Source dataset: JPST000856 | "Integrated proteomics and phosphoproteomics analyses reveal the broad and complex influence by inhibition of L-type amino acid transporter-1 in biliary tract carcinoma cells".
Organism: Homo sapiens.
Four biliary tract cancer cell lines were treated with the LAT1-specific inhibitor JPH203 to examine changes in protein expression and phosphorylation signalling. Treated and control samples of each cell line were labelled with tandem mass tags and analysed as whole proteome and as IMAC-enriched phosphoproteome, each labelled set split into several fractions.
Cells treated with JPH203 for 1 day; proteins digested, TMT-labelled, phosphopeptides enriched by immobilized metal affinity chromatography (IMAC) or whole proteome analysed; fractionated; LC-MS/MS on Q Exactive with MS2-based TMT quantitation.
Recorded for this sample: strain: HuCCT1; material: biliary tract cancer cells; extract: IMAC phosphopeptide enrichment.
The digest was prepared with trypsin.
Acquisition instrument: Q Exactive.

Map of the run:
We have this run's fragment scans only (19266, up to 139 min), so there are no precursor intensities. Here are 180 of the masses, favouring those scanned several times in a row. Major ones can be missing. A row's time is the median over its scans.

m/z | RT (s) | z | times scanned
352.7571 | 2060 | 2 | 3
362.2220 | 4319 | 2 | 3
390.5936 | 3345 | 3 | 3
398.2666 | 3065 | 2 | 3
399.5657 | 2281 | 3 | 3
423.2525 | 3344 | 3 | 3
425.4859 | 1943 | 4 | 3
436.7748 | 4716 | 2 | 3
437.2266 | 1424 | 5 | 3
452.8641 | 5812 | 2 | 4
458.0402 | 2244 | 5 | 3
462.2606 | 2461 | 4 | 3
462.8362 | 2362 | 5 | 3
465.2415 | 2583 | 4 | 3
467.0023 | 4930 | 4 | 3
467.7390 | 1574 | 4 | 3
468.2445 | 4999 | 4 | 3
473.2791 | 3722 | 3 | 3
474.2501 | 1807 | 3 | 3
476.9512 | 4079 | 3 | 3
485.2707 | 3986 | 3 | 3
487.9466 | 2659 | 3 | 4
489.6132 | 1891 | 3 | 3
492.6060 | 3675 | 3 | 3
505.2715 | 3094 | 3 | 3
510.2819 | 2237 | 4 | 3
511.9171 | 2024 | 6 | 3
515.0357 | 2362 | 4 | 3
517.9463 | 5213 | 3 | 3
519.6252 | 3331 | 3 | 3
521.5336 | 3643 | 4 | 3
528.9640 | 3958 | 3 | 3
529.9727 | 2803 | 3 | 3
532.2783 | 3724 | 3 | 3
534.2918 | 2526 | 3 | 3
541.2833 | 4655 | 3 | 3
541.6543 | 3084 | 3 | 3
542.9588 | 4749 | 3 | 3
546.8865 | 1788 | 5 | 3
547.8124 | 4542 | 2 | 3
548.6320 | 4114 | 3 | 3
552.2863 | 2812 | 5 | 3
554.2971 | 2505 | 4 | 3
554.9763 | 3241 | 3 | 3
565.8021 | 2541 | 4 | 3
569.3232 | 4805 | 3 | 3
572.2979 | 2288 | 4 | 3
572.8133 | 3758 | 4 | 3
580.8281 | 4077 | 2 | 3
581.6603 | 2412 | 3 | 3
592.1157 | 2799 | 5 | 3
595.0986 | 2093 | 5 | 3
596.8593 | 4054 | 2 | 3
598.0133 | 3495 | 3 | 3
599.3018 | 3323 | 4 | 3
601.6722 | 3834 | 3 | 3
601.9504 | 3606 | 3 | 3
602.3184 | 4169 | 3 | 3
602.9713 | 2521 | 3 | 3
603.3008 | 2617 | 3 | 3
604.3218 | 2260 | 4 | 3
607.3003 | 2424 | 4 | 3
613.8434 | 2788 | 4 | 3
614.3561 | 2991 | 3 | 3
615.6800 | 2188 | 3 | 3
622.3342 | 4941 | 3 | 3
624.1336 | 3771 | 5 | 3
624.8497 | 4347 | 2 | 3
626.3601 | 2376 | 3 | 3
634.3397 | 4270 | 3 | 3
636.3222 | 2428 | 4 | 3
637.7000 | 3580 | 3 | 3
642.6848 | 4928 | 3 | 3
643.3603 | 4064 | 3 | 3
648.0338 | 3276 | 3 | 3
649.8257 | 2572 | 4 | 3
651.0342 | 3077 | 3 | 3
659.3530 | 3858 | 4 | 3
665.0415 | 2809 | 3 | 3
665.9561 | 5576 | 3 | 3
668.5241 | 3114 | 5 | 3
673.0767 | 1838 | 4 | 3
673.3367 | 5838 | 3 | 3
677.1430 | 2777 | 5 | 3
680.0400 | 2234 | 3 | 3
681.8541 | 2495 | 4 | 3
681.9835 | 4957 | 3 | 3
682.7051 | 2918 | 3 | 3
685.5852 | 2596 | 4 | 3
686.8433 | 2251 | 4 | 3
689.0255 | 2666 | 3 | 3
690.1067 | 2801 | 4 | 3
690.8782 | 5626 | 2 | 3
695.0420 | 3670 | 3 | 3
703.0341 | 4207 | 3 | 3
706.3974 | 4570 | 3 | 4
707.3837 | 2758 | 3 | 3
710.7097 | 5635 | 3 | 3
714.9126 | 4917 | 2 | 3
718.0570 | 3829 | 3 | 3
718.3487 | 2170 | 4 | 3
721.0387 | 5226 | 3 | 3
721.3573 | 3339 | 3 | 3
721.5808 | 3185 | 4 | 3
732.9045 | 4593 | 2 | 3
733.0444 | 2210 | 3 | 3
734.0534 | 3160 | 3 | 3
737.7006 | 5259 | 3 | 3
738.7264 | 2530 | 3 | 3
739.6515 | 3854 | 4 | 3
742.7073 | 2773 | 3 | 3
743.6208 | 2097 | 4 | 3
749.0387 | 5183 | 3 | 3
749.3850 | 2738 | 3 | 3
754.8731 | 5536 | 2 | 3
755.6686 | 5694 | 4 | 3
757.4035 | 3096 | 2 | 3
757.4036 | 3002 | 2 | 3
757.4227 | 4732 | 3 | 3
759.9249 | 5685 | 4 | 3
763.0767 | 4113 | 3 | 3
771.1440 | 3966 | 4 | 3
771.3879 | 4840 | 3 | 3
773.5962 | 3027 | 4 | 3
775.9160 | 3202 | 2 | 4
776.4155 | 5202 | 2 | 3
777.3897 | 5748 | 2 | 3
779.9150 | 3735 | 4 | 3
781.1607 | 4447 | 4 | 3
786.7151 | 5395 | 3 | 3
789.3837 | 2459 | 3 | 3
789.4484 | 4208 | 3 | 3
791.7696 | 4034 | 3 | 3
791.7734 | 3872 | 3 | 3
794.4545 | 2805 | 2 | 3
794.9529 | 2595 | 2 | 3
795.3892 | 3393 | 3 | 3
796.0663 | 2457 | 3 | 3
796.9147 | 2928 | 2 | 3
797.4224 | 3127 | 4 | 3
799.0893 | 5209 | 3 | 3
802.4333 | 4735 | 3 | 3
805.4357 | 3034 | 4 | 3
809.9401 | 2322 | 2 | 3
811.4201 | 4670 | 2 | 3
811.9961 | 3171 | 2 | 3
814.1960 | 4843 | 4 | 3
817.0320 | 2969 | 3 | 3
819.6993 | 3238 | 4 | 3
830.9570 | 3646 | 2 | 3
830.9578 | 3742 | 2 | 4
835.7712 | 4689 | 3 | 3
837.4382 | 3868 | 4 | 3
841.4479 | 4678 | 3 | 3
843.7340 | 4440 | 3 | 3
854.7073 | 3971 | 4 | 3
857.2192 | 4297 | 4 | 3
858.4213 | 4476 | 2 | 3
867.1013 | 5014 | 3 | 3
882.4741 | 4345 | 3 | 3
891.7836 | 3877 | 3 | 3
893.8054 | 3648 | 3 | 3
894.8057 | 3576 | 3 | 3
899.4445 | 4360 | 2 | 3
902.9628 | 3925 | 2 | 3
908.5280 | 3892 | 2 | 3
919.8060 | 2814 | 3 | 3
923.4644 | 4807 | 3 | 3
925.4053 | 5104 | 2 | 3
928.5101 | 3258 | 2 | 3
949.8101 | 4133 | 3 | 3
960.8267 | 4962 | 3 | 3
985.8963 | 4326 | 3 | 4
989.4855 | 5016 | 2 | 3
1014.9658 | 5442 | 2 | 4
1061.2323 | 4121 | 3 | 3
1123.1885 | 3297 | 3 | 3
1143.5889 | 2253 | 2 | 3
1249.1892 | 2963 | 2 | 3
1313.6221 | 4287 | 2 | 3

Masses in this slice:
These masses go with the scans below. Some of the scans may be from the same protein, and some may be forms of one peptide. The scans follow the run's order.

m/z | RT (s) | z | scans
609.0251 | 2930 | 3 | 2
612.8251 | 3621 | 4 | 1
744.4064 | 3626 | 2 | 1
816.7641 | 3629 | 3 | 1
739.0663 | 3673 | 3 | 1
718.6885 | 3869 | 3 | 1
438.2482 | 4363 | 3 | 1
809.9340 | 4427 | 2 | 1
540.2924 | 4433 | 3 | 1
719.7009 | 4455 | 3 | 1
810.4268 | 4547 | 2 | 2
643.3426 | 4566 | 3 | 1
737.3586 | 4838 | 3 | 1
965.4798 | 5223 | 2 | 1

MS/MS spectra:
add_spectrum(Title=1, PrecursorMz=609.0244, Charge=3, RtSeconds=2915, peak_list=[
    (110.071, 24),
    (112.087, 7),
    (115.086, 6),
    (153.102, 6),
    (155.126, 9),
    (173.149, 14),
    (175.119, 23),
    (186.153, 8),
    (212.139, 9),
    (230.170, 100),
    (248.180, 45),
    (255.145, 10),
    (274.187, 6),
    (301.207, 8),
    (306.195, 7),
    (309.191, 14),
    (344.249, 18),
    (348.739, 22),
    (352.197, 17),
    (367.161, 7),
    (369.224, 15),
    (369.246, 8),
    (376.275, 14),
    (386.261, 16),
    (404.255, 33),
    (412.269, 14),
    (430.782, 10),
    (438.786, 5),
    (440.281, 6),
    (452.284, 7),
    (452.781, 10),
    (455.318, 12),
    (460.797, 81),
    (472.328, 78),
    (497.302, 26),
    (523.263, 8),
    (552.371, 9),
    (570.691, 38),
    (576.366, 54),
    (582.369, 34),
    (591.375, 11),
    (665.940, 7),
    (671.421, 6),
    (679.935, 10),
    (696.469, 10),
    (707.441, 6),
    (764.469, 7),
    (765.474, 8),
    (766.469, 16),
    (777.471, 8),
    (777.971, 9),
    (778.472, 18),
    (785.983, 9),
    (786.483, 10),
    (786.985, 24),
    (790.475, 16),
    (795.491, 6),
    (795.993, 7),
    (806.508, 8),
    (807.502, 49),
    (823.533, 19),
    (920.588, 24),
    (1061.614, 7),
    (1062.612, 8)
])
Top candidate: (+229.16)-RAGPLT(+79.97)PPK(+229.16)PPR
Confidence: high
Source protein: Disks large homolog 5 (DLG5, Q8TDM6)
Fragment matches: 112.087 -> immonium R-NH3; 175.119 -> y1; 230.170 -> intact tag; 255.145 -> y2-NH3; 306.195 -> b4^2; 352.197 -> y3-NH3; 369.224 -> y3; 404.255 -> b6-H3PO4^2; 412.269 -> y5^2; 440.281 -> b2-NH3; 452.284 -> y6-NH3^2; 452.781 -> b7-H3PO4^2; 460.797 -> y6^2; 497.302 -> b3-NH3; 552.371 -> int. PPK(+229.16); 576.366 -> precursor-H3PO4^3; 679.935 -> b9-H3PO4^2; 707.441 -> b5-NH3; 806.508 -> y5-NH3; 807.502 -> b6-H3PO4; 823.533 -> y5; 920.588 -> y6

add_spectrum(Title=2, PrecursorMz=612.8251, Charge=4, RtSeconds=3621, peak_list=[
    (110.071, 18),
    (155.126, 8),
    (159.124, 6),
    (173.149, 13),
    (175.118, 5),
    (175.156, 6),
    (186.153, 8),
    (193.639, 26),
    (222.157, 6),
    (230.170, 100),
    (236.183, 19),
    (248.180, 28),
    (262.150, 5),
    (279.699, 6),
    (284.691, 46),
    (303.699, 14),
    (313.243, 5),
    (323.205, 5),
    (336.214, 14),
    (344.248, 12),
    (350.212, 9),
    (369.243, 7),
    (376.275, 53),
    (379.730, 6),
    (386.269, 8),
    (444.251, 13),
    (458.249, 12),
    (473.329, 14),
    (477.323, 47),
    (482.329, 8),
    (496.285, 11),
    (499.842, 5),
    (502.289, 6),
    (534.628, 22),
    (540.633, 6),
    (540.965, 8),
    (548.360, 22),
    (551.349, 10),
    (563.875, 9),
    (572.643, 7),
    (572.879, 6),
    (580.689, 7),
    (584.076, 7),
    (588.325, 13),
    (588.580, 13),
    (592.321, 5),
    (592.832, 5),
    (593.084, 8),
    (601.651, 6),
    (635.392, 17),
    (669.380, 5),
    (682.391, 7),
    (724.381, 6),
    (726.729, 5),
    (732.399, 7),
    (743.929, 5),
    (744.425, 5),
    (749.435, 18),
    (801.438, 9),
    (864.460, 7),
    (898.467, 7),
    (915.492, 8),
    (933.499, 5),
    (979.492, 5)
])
Top candidate: (+229.16)-RLS(+79.97)MSEVK(+229.16)DDNSATK(+229.16)
Confidence: high
Source protein: Disks large homolog 5 (DLG5, Q8TDM6)
Fragment matches: 193.639 -> b1^2; 230.170 -> intact tag; 284.691 -> b3-H3PO4^2; 350.212 -> b4-H3PO4^2; 376.275 -> y1; 386.269 -> b1; 458.249 -> b6-H3PO4^2; 477.323 -> y2; 482.329 -> b2-NH3; 548.360 -> y3; 588.325 -> precursor-H3PO4^4; 588.580 -> precursor-H3PO4^4 M+1; 635.392 -> y4; 743.929 -> b9-H3PO4^2; 744.425 -> b9-H3PO4^2 M+1; 749.435 -> y5; 801.438 -> b10-H3PO4^2; 864.460 -> y6; 915.492 -> b6-H3PO4; 979.492 -> y7

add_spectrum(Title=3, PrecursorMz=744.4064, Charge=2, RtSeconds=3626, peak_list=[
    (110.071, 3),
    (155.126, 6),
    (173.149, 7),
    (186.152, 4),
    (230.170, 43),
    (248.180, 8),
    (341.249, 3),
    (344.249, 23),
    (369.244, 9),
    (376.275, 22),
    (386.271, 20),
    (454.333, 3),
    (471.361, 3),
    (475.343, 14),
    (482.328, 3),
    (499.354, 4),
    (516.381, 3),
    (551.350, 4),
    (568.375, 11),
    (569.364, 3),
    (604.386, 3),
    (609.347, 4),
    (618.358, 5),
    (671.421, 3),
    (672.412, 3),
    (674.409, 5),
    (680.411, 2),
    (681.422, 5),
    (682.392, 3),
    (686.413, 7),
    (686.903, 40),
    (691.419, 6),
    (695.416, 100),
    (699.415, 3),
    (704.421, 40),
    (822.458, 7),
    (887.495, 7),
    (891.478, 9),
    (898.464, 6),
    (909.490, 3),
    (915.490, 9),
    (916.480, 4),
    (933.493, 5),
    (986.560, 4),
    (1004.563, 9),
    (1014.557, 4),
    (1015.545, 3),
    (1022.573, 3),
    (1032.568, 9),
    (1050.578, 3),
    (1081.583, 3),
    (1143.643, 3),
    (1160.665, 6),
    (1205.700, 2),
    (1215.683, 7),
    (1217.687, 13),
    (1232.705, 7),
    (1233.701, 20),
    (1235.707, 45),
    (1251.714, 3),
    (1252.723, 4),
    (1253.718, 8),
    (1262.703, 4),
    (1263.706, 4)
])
Top candidate: (+229.16)-RLS(+79.97)MSEVK(+229.16)
Confidence: high
Source protein: Disks large homolog 5 (DLG5, Q8TDM6)
Fragment matches: 230.170 -> intact tag; 376.275 -> y1; 386.271 -> b1; 471.361 -> a2; 475.343 -> y2; 482.328 -> b2-NH3; 499.354 -> b2; 568.375 -> b3-H3PO4; 604.386 -> y3; 691.419 -> y4; 695.416 -> precursor-H3PO4^2; 699.415 -> b4-H3PO4; 822.458 -> y5; 891.478 -> y6-H3PO4; 915.490 -> b6-H3PO4; 1004.563 -> y7-H3PO4; 1014.557 -> b7-H3PO4

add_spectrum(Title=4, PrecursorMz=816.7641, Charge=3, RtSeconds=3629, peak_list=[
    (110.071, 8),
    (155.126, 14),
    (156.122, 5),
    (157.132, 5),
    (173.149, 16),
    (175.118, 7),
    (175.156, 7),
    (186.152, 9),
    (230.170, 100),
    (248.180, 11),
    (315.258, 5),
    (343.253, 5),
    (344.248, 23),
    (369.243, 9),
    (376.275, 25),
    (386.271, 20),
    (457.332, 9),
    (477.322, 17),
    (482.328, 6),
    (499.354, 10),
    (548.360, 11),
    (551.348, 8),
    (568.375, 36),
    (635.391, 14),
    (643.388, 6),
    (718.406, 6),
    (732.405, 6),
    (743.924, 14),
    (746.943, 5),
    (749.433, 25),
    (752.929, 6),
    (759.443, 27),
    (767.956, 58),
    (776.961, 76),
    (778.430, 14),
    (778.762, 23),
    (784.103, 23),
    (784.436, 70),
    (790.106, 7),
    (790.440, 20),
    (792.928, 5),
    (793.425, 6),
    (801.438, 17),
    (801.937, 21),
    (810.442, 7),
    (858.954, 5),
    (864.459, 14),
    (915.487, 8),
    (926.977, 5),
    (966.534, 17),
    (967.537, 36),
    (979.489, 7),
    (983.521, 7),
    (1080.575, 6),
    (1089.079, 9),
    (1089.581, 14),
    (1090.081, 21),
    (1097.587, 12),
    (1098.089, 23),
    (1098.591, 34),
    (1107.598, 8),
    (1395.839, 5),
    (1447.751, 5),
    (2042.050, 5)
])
The same neutral mass as scan 2, in a different charge state and at about the same time. The peaks in common include that scan's b1, y1, y2, y3, y4, y5, y6 and y7.
Top candidate: (+229.16)-RLS(+79.97)MSEVK(+229.16)DDNSATK(+229.16)
Confidence: medium
Competing matches: (+229.16)-RLSMS(+79.97)EVK(+229.16)DDNSATK(+229.16), very low
Source protein: Disks large homolog 5 (DLG5, Q8TDM6)
Fragment matches, assuming the first: 230.170 -> intact tag; 376.275 -> y1; 386.271 -> b1; 477.322 -> y2; 482.328 -> b2-NH3; 499.354 -> b2; 548.360 -> y3; 568.375 -> b3-H3PO4; 635.391 -> y4; 718.406 -> y9^2; 732.405 -> y5-NH3; 743.924 -> b9-H3PO4^2; 749.433 -> y5; 784.103 -> precursor-H3PO4^3; 801.438 -> b10-H3PO4^2; 801.937 -> b10-H3PO4^2 M+1; 864.459 -> y6; 915.487 -> b6-H3PO4; 979.489 -> y7

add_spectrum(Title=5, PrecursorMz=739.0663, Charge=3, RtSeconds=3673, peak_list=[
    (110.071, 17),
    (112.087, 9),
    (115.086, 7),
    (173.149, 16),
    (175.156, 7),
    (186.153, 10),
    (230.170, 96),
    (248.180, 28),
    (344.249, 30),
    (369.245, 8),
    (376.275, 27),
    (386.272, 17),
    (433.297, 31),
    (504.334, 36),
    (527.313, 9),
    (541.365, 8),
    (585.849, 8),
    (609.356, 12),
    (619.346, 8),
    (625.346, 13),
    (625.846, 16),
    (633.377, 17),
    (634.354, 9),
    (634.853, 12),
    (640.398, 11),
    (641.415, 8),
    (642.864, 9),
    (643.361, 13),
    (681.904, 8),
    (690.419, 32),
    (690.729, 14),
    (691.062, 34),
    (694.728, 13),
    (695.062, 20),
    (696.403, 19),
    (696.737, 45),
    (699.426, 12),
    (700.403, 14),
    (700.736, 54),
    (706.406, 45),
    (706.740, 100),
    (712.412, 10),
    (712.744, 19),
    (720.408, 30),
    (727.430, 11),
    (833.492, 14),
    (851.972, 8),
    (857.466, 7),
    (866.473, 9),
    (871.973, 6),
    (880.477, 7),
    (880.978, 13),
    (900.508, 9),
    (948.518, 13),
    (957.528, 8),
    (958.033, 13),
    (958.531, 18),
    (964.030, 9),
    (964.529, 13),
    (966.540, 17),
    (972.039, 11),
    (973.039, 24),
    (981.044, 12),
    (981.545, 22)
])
Top candidate: (+229.16)-RSALSSS(+79.97)LRDLSEAGK(+229.16)
Confidence: low
Competing matches: (+229.16)-RSALSS(+79.97)SLRDLSEAGK(+229.16), very low; (+229.16)-RSALS(+79.97)SSLRDLSEAGK(+229.16), very low
Source protein: IQ motif and SEC7 domain-containing protein 1 (IQSEC1, Q6DN90)
Fragment matches, assuming the first: 112.087 -> immonium R-NH3; 230.170 -> intact tag; 376.275 -> y1; 386.272 -> b1; 433.297 -> y2; 504.334 -> y3; 527.313 -> b3-NH3; 609.356 -> y9^2; 633.377 -> y4; 640.398 -> b4-NH3; 642.864 -> b10-H3PO4^2; 643.361 -> b10-H3PO4^2 M+1; 706.406 -> precursor-H3PO4^3; 706.740 -> precursor-H3PO4^3 M+1; 720.408 -> y5; 727.430 -> b5-NH3; 833.492 -> y6; 866.473 -> y15-H3PO4^2; 900.508 -> b7-H3PO4; 948.518 -> y7

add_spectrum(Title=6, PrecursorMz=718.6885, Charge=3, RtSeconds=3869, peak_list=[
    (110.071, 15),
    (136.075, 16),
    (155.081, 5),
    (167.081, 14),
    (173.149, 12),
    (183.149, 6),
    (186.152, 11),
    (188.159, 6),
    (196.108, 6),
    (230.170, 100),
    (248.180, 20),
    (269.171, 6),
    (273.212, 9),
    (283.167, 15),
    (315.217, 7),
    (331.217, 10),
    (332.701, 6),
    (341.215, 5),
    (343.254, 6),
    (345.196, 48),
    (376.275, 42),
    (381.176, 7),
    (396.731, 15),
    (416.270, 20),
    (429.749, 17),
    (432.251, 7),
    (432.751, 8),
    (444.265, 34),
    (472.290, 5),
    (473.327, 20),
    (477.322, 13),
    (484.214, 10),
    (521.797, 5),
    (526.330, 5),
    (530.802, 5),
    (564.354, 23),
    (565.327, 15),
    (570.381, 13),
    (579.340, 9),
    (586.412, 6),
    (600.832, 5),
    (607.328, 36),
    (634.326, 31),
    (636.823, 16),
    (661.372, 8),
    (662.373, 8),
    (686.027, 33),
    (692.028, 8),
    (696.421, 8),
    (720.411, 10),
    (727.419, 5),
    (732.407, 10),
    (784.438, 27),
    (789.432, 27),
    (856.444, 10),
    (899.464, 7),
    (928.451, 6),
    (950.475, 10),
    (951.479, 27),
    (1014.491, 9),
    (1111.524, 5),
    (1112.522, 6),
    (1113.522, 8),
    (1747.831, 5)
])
Top candidate: (+229.16)-DVYLS(+79.97)PRDDGYSTK(+229.16)
Confidence: high
Source protein: RNA-binding motif protein, X chromosome (RBMX, P38159) (or a close relative)
Fragment matches: 136.075 -> immonium Y; 230.170 -> intact tag; 345.196 -> b1; 376.275 -> y1; 416.270 -> a2; 444.265 -> b2; 477.322 -> y2; 484.214 -> int. PRDD; 521.797 -> b7-H3PO4^2; 564.354 -> y3; 607.328 -> b3; 634.326 -> y9^2; 636.823 -> b9-H3PO4^2; 686.027 -> precursor-H3PO4^3; 720.411 -> b4; 727.419 -> y4; 784.438 -> y5; 789.432 -> b5-H3PO4; 856.444 -> y13-H3PO4^2; 899.464 -> y6; 1014.491 -> y7

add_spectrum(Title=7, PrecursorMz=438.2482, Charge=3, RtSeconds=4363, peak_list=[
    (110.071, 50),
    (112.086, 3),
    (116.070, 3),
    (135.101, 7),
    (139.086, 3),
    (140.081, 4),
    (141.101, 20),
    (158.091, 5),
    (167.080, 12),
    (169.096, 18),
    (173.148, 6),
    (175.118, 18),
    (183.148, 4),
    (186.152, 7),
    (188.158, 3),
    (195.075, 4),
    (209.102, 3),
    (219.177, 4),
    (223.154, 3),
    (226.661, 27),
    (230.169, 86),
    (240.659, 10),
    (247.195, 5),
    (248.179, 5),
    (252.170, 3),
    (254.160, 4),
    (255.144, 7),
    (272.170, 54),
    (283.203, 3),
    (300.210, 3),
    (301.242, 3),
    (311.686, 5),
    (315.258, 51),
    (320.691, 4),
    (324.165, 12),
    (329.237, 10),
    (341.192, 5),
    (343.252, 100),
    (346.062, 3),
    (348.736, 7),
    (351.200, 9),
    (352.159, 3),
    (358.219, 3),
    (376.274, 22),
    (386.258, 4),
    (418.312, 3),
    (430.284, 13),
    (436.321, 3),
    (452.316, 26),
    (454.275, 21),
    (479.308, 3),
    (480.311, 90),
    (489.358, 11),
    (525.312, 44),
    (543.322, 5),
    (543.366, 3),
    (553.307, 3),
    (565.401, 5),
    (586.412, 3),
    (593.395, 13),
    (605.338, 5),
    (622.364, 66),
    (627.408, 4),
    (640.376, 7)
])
Top candidate: (+229.16)-IHLPALS(+79.97)PR
Confidence: high
Source protein: Isoform 2 of Zinc finger protein GLIS3 (GLIS3, Q8NEA6-2)
Fragment matches: 110.071 -> immonium H; 112.086 -> immonium R-NH3; 141.101 -> int. PA-CO; 158.091 -> y1-NH3; 169.096 -> int. PA; 175.118 -> y1; 230.169 -> intact tag; 240.659 -> b2^2; 254.160 -> y2-H2O; 255.144 -> y2-NH3; 272.170 -> y2; 311.686 -> y6-H3PO4^2; 315.258 -> a1; 324.165 -> y8^3; 341.192 -> y3-H3PO4; 343.252 -> b1; 352.159 -> y6-NH3^2; 452.316 -> a2; 454.275 -> y4-H3PO4; 480.311 -> b2; 525.312 -> y5-H3PO4; 565.401 -> a3; 593.395 -> b3; 622.364 -> y6-H3PO4

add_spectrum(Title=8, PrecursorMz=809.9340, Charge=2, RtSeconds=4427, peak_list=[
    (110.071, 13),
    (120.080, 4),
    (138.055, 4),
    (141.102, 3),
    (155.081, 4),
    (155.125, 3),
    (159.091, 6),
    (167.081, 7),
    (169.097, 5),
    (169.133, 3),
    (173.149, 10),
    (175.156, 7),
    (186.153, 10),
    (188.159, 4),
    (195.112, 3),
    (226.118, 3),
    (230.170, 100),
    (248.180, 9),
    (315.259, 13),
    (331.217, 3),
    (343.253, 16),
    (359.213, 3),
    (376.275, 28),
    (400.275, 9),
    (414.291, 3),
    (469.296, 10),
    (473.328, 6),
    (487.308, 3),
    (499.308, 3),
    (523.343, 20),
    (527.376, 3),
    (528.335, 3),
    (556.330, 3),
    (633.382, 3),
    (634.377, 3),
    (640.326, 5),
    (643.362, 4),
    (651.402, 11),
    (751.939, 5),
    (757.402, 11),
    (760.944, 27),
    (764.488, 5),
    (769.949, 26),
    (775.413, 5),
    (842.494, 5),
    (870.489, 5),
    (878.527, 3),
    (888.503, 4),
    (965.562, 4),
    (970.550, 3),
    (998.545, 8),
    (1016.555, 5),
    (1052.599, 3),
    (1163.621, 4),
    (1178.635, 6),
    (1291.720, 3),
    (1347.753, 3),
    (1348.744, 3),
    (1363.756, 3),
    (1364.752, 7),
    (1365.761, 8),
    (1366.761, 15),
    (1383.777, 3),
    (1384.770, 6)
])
Top candidate: (+229.16)-LGS(+79.97)SSNLQFK(+229.16)
Confidence: low
Competing matches: (+229.16)-LGSS(+79.97)SNLQFK(+229.16), low
Source protein: Disks large homolog 5 (DLG5, Q8TDM6)
Fragment matches, assuming the first: 120.080 -> immonium F; 230.170 -> intact tag; 315.259 -> a1; 343.253 -> b1; 376.275 -> y1; 400.275 -> b2; 469.296 -> b3-H3PO4; 523.343 -> y2; 556.330 -> b4-H3PO4; 634.377 -> y3-NH3; 643.362 -> b5-H3PO4; 651.402 -> y3; 757.402 -> b6-H3PO4; 760.944 -> precursor-H3PO4^2; 764.488 -> y4; 870.489 -> b7-H3PO4; 878.527 -> y5; 965.562 -> y6; 998.545 -> b8-H3PO4; 1052.599 -> y7; 1178.635 -> y9-H3PO4

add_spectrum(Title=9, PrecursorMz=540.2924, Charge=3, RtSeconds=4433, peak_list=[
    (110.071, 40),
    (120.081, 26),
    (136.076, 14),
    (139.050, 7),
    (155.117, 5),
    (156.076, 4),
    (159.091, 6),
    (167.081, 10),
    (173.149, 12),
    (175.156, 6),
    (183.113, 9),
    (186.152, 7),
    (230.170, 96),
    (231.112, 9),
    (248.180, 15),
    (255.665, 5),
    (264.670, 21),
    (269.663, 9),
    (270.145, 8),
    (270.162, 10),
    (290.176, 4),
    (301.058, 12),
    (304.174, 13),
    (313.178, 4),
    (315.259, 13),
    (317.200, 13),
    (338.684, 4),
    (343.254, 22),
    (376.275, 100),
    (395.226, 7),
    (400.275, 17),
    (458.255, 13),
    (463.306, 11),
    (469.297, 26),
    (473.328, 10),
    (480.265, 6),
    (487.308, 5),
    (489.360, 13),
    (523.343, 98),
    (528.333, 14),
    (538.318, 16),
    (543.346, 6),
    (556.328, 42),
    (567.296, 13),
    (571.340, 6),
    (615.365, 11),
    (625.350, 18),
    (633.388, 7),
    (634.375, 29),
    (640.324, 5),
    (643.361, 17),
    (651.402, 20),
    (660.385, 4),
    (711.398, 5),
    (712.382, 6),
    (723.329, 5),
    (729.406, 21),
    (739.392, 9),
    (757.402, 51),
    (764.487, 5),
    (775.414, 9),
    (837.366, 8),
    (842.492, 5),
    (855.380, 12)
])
Top candidate: (+229.16)-LGSS(+79.97)SNLQFK(+229.16)
Confidence: medium
Competing matches: (+229.16)-LGS(+79.97)SSNLQFK(+229.16), very low; (+229.16)-LGSSS(+79.97)NLQFK(+229.16), very low
Source protein: Disks large homolog 5 (DLG5, Q8TDM6)
Fragment matches, assuming the first: 120.081 -> immonium F; 230.170 -> intact tag; 315.259 -> a1; 343.254 -> b1; 376.275 -> y1; 400.275 -> b2; 469.297 -> b3-H2O; 487.308 -> b3; 523.343 -> y2; 556.328 -> b4-H3PO4; 633.388 -> y3-H2O; 634.375 -> y3-NH3; 643.361 -> b5-H3PO4; 651.402 -> y3; 723.329 -> b5-H2O; 757.402 -> b6-H3PO4; 764.487 -> y4; 837.366 -> b6-H2O; 855.380 -> b6

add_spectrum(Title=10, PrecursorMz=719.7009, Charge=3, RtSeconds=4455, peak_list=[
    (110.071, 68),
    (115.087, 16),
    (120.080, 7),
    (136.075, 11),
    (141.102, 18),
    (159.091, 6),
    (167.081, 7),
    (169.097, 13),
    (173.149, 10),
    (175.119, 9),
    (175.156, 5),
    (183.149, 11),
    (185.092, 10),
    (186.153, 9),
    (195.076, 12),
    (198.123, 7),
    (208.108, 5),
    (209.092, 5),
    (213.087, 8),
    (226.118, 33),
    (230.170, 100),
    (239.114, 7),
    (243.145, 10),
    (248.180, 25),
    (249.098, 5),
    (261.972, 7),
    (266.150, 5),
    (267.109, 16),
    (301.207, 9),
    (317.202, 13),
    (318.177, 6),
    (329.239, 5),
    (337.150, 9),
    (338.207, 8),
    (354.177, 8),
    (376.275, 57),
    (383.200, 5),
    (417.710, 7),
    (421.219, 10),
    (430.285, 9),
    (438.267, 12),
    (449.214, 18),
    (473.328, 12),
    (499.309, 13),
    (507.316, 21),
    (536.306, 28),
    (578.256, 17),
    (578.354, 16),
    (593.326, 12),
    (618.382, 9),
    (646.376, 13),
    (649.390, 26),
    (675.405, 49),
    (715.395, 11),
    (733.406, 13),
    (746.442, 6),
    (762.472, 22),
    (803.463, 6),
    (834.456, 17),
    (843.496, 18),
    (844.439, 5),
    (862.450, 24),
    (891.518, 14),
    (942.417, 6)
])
Top candidate: (+229.16)-SLS(+79.97)FSEPQQPAPAMK(+229.16) isolated at M+1
Confidence: fairly high
Competing matches: (+229.16)-SLSFS(+79.97)EPQQPAPAMK(+229.16) isolated at M+1, very low
Source protein: Zinc finger protein 395 (ZNF395, Q9H8N7)
Fragment matches, assuming the first: 120.080 -> immonium F; 230.170 -> intact tag; 266.150 -> int. PAP; 317.202 -> b1; 338.207 -> y4^2; 354.177 -> int. PQQ; 376.275 -> y1; 430.285 -> b2; 499.309 -> b3-H3PO4; 507.316 -> y2; 578.354 -> y3; 646.376 -> b4-H3PO4; 675.405 -> y4; 733.406 -> b5-H3PO4; 746.442 -> y5; 843.496 -> y6; 862.450 -> b6-H3PO4; 942.417 -> b6-H2O

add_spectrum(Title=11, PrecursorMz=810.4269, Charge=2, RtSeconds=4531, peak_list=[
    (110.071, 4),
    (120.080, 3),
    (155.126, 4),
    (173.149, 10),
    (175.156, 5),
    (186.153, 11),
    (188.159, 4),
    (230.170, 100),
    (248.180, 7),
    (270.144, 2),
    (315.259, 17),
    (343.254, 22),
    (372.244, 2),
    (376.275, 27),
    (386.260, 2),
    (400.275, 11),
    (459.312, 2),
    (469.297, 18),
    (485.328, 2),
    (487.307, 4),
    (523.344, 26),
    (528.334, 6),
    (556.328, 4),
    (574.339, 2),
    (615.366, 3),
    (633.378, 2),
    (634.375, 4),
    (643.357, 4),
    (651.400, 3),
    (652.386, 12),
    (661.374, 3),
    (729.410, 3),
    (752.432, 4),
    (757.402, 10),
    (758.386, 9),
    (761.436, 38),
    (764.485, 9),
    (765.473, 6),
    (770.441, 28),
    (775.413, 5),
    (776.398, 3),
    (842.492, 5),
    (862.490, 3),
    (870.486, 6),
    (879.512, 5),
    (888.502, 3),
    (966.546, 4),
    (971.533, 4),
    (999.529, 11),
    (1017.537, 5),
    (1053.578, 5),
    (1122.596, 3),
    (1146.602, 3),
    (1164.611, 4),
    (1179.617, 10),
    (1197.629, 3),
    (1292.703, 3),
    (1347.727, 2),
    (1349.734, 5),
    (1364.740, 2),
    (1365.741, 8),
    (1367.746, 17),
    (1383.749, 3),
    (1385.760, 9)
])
Top candidate: (+229.16)-LGSSS(+79.97)NLQ(+0.98)FK(+229.16)
Confidence: fairly high
Source protein: Disks large homolog 5 (DLG5, Q8TDM6)
Fragment matches: 120.080 -> immonium F; 230.170 -> intact tag; 315.259 -> a1; 343.254 -> b1; 376.275 -> y1; 400.275 -> b2; 459.312 -> a3; 469.297 -> b3-H2O; 487.307 -> b3; 523.344 -> y2; 556.328 -> b4-H2O; 574.339 -> b4; 634.375 -> y3-H2O; 643.357 -> b5-H3PO4; 652.386 -> y3; 757.402 -> b6-H3PO4; 761.436 -> precursor-H3PO4^2; 765.473 -> y4; 862.490 -> y5-NH3; 870.486 -> b7-H3PO4; 879.512 -> y5; 999.529 -> b8-H3PO4; 1122.596 -> y8-H3PO4; 1146.602 -> b9-H3PO4; 1179.617 -> y9-H3PO4

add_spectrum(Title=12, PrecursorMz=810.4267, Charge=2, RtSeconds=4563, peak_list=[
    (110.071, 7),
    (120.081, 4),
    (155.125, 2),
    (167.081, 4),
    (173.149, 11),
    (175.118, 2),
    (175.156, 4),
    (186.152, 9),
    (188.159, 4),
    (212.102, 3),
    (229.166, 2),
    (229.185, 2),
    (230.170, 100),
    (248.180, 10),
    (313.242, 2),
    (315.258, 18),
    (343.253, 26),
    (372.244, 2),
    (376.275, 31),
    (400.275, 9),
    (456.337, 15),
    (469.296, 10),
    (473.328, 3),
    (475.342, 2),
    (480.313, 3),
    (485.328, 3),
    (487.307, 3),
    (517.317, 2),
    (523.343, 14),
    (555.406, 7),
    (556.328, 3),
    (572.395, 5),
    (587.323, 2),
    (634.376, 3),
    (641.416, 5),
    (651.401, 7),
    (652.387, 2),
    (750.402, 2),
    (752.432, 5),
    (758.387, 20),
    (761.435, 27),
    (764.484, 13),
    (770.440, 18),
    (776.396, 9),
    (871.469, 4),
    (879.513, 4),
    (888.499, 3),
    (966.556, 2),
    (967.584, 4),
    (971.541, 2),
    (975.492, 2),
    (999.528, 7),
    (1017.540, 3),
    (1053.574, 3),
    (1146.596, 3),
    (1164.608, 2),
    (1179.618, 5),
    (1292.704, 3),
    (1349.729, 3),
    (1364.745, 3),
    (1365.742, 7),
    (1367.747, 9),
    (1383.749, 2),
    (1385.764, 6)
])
Same precursor as scan 11. A modification may sit on another residue here, which would move the fragments between the two sites. The peaks in common include scan 11's b1, b2, b3, y1, y2 and y5.
Top candidate: (+229.16)-LGSSS(+79.97)N(+0.98)LQFK(+229.16)
Confidence: fairly high
Source protein: Disks large homolog 5 (DLG5, Q8TDM6)
Fragment matches: 120.081 -> immonium F; 230.170 -> intact tag; 315.258 -> a1; 343.253 -> b1; 376.275 -> y1; 400.275 -> b2; 469.296 -> b3-H2O; 487.307 -> b3; 523.343 -> y2; 556.328 -> b4-H2O; 634.376 -> y3-NH3; 651.401 -> y3; 758.387 -> b6-H3PO4; 761.435 -> precursor-H3PO4^2; 764.484 -> y4; 871.469 -> b7-H3PO4; 879.513 -> y5; 999.528 -> b8-H3PO4; 1146.596 -> b9-H3PO4; 1179.618 -> y9-H3PO4

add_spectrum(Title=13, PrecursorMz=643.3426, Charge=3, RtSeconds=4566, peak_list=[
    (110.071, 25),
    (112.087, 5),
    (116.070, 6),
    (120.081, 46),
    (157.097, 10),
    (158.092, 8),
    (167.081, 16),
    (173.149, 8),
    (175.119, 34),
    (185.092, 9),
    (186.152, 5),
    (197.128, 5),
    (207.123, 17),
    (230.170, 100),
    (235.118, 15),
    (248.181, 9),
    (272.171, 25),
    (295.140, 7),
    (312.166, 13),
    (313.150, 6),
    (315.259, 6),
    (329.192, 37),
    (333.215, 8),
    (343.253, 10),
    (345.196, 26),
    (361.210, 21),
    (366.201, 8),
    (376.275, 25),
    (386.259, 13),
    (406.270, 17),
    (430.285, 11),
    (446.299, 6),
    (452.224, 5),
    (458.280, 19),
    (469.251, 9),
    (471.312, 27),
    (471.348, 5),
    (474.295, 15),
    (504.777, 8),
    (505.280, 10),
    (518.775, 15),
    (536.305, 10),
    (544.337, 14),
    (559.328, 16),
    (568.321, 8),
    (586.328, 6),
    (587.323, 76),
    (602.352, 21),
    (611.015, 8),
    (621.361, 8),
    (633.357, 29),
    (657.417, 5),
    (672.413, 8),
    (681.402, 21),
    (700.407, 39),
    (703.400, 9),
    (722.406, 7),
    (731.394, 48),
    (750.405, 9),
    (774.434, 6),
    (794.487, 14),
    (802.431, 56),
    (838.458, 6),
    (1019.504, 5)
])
Top candidate: (+229.16)-LQMEAPHIIVGT(+79.97)PGR
Confidence: fairly high
Source protein: Eukaryotic initiation factor 4A-I (EIF4A1, P60842)
Fragment matches: 110.071 -> immonium H; 112.087 -> immonium R-NH3; 158.092 -> y1-NH3; 175.119 -> y1; 230.170 -> intact tag; 312.166 -> y3-NH3; 315.259 -> a1; 329.192 -> y3; 343.253 -> b1; 469.251 -> y5-H3PO4; 471.312 -> b2; 518.775 -> b7^2; 568.321 -> y6-H3PO4; 602.352 -> b3; 703.400 -> a4; 731.394 -> b4; 774.434 -> a5; 794.487 -> y8-H3PO4; 802.431 -> b5

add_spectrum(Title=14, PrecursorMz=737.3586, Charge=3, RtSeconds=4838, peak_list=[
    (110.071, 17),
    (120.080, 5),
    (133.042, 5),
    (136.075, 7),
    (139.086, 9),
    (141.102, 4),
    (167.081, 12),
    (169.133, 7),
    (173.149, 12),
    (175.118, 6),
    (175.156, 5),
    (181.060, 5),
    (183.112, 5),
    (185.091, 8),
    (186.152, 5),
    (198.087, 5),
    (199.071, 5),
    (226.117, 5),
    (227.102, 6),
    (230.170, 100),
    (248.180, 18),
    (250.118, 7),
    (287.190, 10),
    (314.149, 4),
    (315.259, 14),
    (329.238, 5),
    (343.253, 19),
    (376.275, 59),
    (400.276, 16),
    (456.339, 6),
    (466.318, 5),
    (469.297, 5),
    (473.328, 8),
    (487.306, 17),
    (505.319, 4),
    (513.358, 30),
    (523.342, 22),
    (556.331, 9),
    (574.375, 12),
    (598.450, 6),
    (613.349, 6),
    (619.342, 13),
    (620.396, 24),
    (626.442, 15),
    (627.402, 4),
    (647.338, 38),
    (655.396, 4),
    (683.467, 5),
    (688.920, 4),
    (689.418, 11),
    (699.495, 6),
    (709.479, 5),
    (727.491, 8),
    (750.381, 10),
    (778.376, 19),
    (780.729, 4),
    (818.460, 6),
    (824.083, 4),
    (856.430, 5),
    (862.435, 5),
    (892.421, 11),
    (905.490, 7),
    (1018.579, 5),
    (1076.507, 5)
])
Top candidate: (+229.16)-GISC(+57.02)MNTTLSES(+79.97)PFK(+229.16)
Confidence: fairly high
Source protein: Inorganic pyrophosphatase (PPA1, Q15181)
Fragment matches: 120.080 -> immonium F; 133.042 -> immonium C(cam); 230.170 -> intact tag; 287.190 -> b1; 376.275 -> y1; 400.276 -> b2; 469.297 -> b3-H2O; 487.306 -> b3; 523.342 -> y2; 619.342 -> a4; 620.396 -> y3; 647.338 -> b4; 689.418 -> y4-H3PO4; 750.381 -> a5; 778.376 -> b5; 818.460 -> y5-H3PO4; 892.421 -> b6; 905.490 -> y6-H3PO4; 1018.579 -> y7-H3PO4; 1076.507 -> b8-H2O

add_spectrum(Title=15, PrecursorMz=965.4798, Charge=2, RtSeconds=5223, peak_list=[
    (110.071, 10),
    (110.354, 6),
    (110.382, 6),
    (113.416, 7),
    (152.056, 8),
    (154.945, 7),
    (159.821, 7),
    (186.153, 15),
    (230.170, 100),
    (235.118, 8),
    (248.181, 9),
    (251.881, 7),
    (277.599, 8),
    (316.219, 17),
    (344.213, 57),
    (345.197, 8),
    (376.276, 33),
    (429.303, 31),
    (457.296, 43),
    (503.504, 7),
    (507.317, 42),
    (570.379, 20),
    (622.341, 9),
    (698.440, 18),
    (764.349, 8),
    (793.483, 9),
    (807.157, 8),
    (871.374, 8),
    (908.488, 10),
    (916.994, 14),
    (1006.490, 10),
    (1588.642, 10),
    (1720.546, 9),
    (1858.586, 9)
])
Top candidate: (+229.16)-NLLQQS(+79.97)WEDMK(+229.16)
Confidence: high
Source protein: Disks large homolog 5 (DLG5, Q8TDM6)
Fragment matches: 230.170 -> intact tag; 316.219 -> a1; 344.213 -> b1; 376.276 -> y1; 429.303 -> a2; 457.296 -> b2; 507.317 -> y2; 570.379 -> b3; 622.341 -> y3; 698.440 -> b4; 1006.490 -> y6-H3PO4

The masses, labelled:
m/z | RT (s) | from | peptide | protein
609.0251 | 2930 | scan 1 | (+229.16)-RAGPLT(+79.97)PPK(+229.16)PPR | DLG5
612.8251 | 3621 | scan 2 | (+229.16)-RLS(+79.97)MSEVK(+229.16)DDNSATK(+229.16) | DLG5
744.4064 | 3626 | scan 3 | (+229.16)-RLS(+79.97)MSEVK(+229.16) | DLG5
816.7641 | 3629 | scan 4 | (+229.16)-RLS(+79.97)MSEVK(+229.16)DDNSATK(+229.16) (site uncertain) | DLG5
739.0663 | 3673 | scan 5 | (+229.16)-RSALSSS(+79.97)LRDLSEAGK(+229.16) (site uncertain) | IQSEC1
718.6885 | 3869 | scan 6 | (+229.16)-DVYLS(+79.97)PRDDGYSTK(+229.16) | RBMX (or a close relative)
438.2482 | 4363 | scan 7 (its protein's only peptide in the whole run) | (+229.16)-IHLPALS(+79.97)PR | GLIS3 (rests on one peptide)
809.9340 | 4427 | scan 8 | (+229.16)-LGS(+79.97)SSNLQFK(+229.16) (site uncertain) | DLG5
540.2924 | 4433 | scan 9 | (+229.16)-LGSS(+79.97)SNLQFK(+229.16) (site uncertain) | DLG5
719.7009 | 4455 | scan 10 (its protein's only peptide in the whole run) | (+229.16)-SLS(+79.97)FSEPQQPAPAMK(+229.16) isolated at M+1 (site uncertain) | ZNF395 (rests on one peptide)
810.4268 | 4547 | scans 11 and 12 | (+229.16)-LGSSS(+79.97)N(+0.98)LQFK(+229.16) | DLG5
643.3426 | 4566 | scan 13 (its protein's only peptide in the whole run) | (+229.16)-LQMEAPHIIVGT(+79.97)PGR | EIF4A1 (rests on one peptide)
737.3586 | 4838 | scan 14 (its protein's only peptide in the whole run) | (+229.16)-GISC(+57.02)MNTTLSES(+79.97)PFK(+229.16) | PPA1 (rests on one peptide)
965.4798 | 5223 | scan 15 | (+229.16)-NLLQQS(+79.97)WEDMK(+229.16) | DLG5

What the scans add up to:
- Scans 1, 2, 3, 4, 8, 9, 11, 12 and 15: 5 peptides of Disks large homolog 5 (DLG5, Q8TDM6). These scans cover residues 259-269, 1006-1017, 1261-1270 and 1664-1678 of its 1919 residues.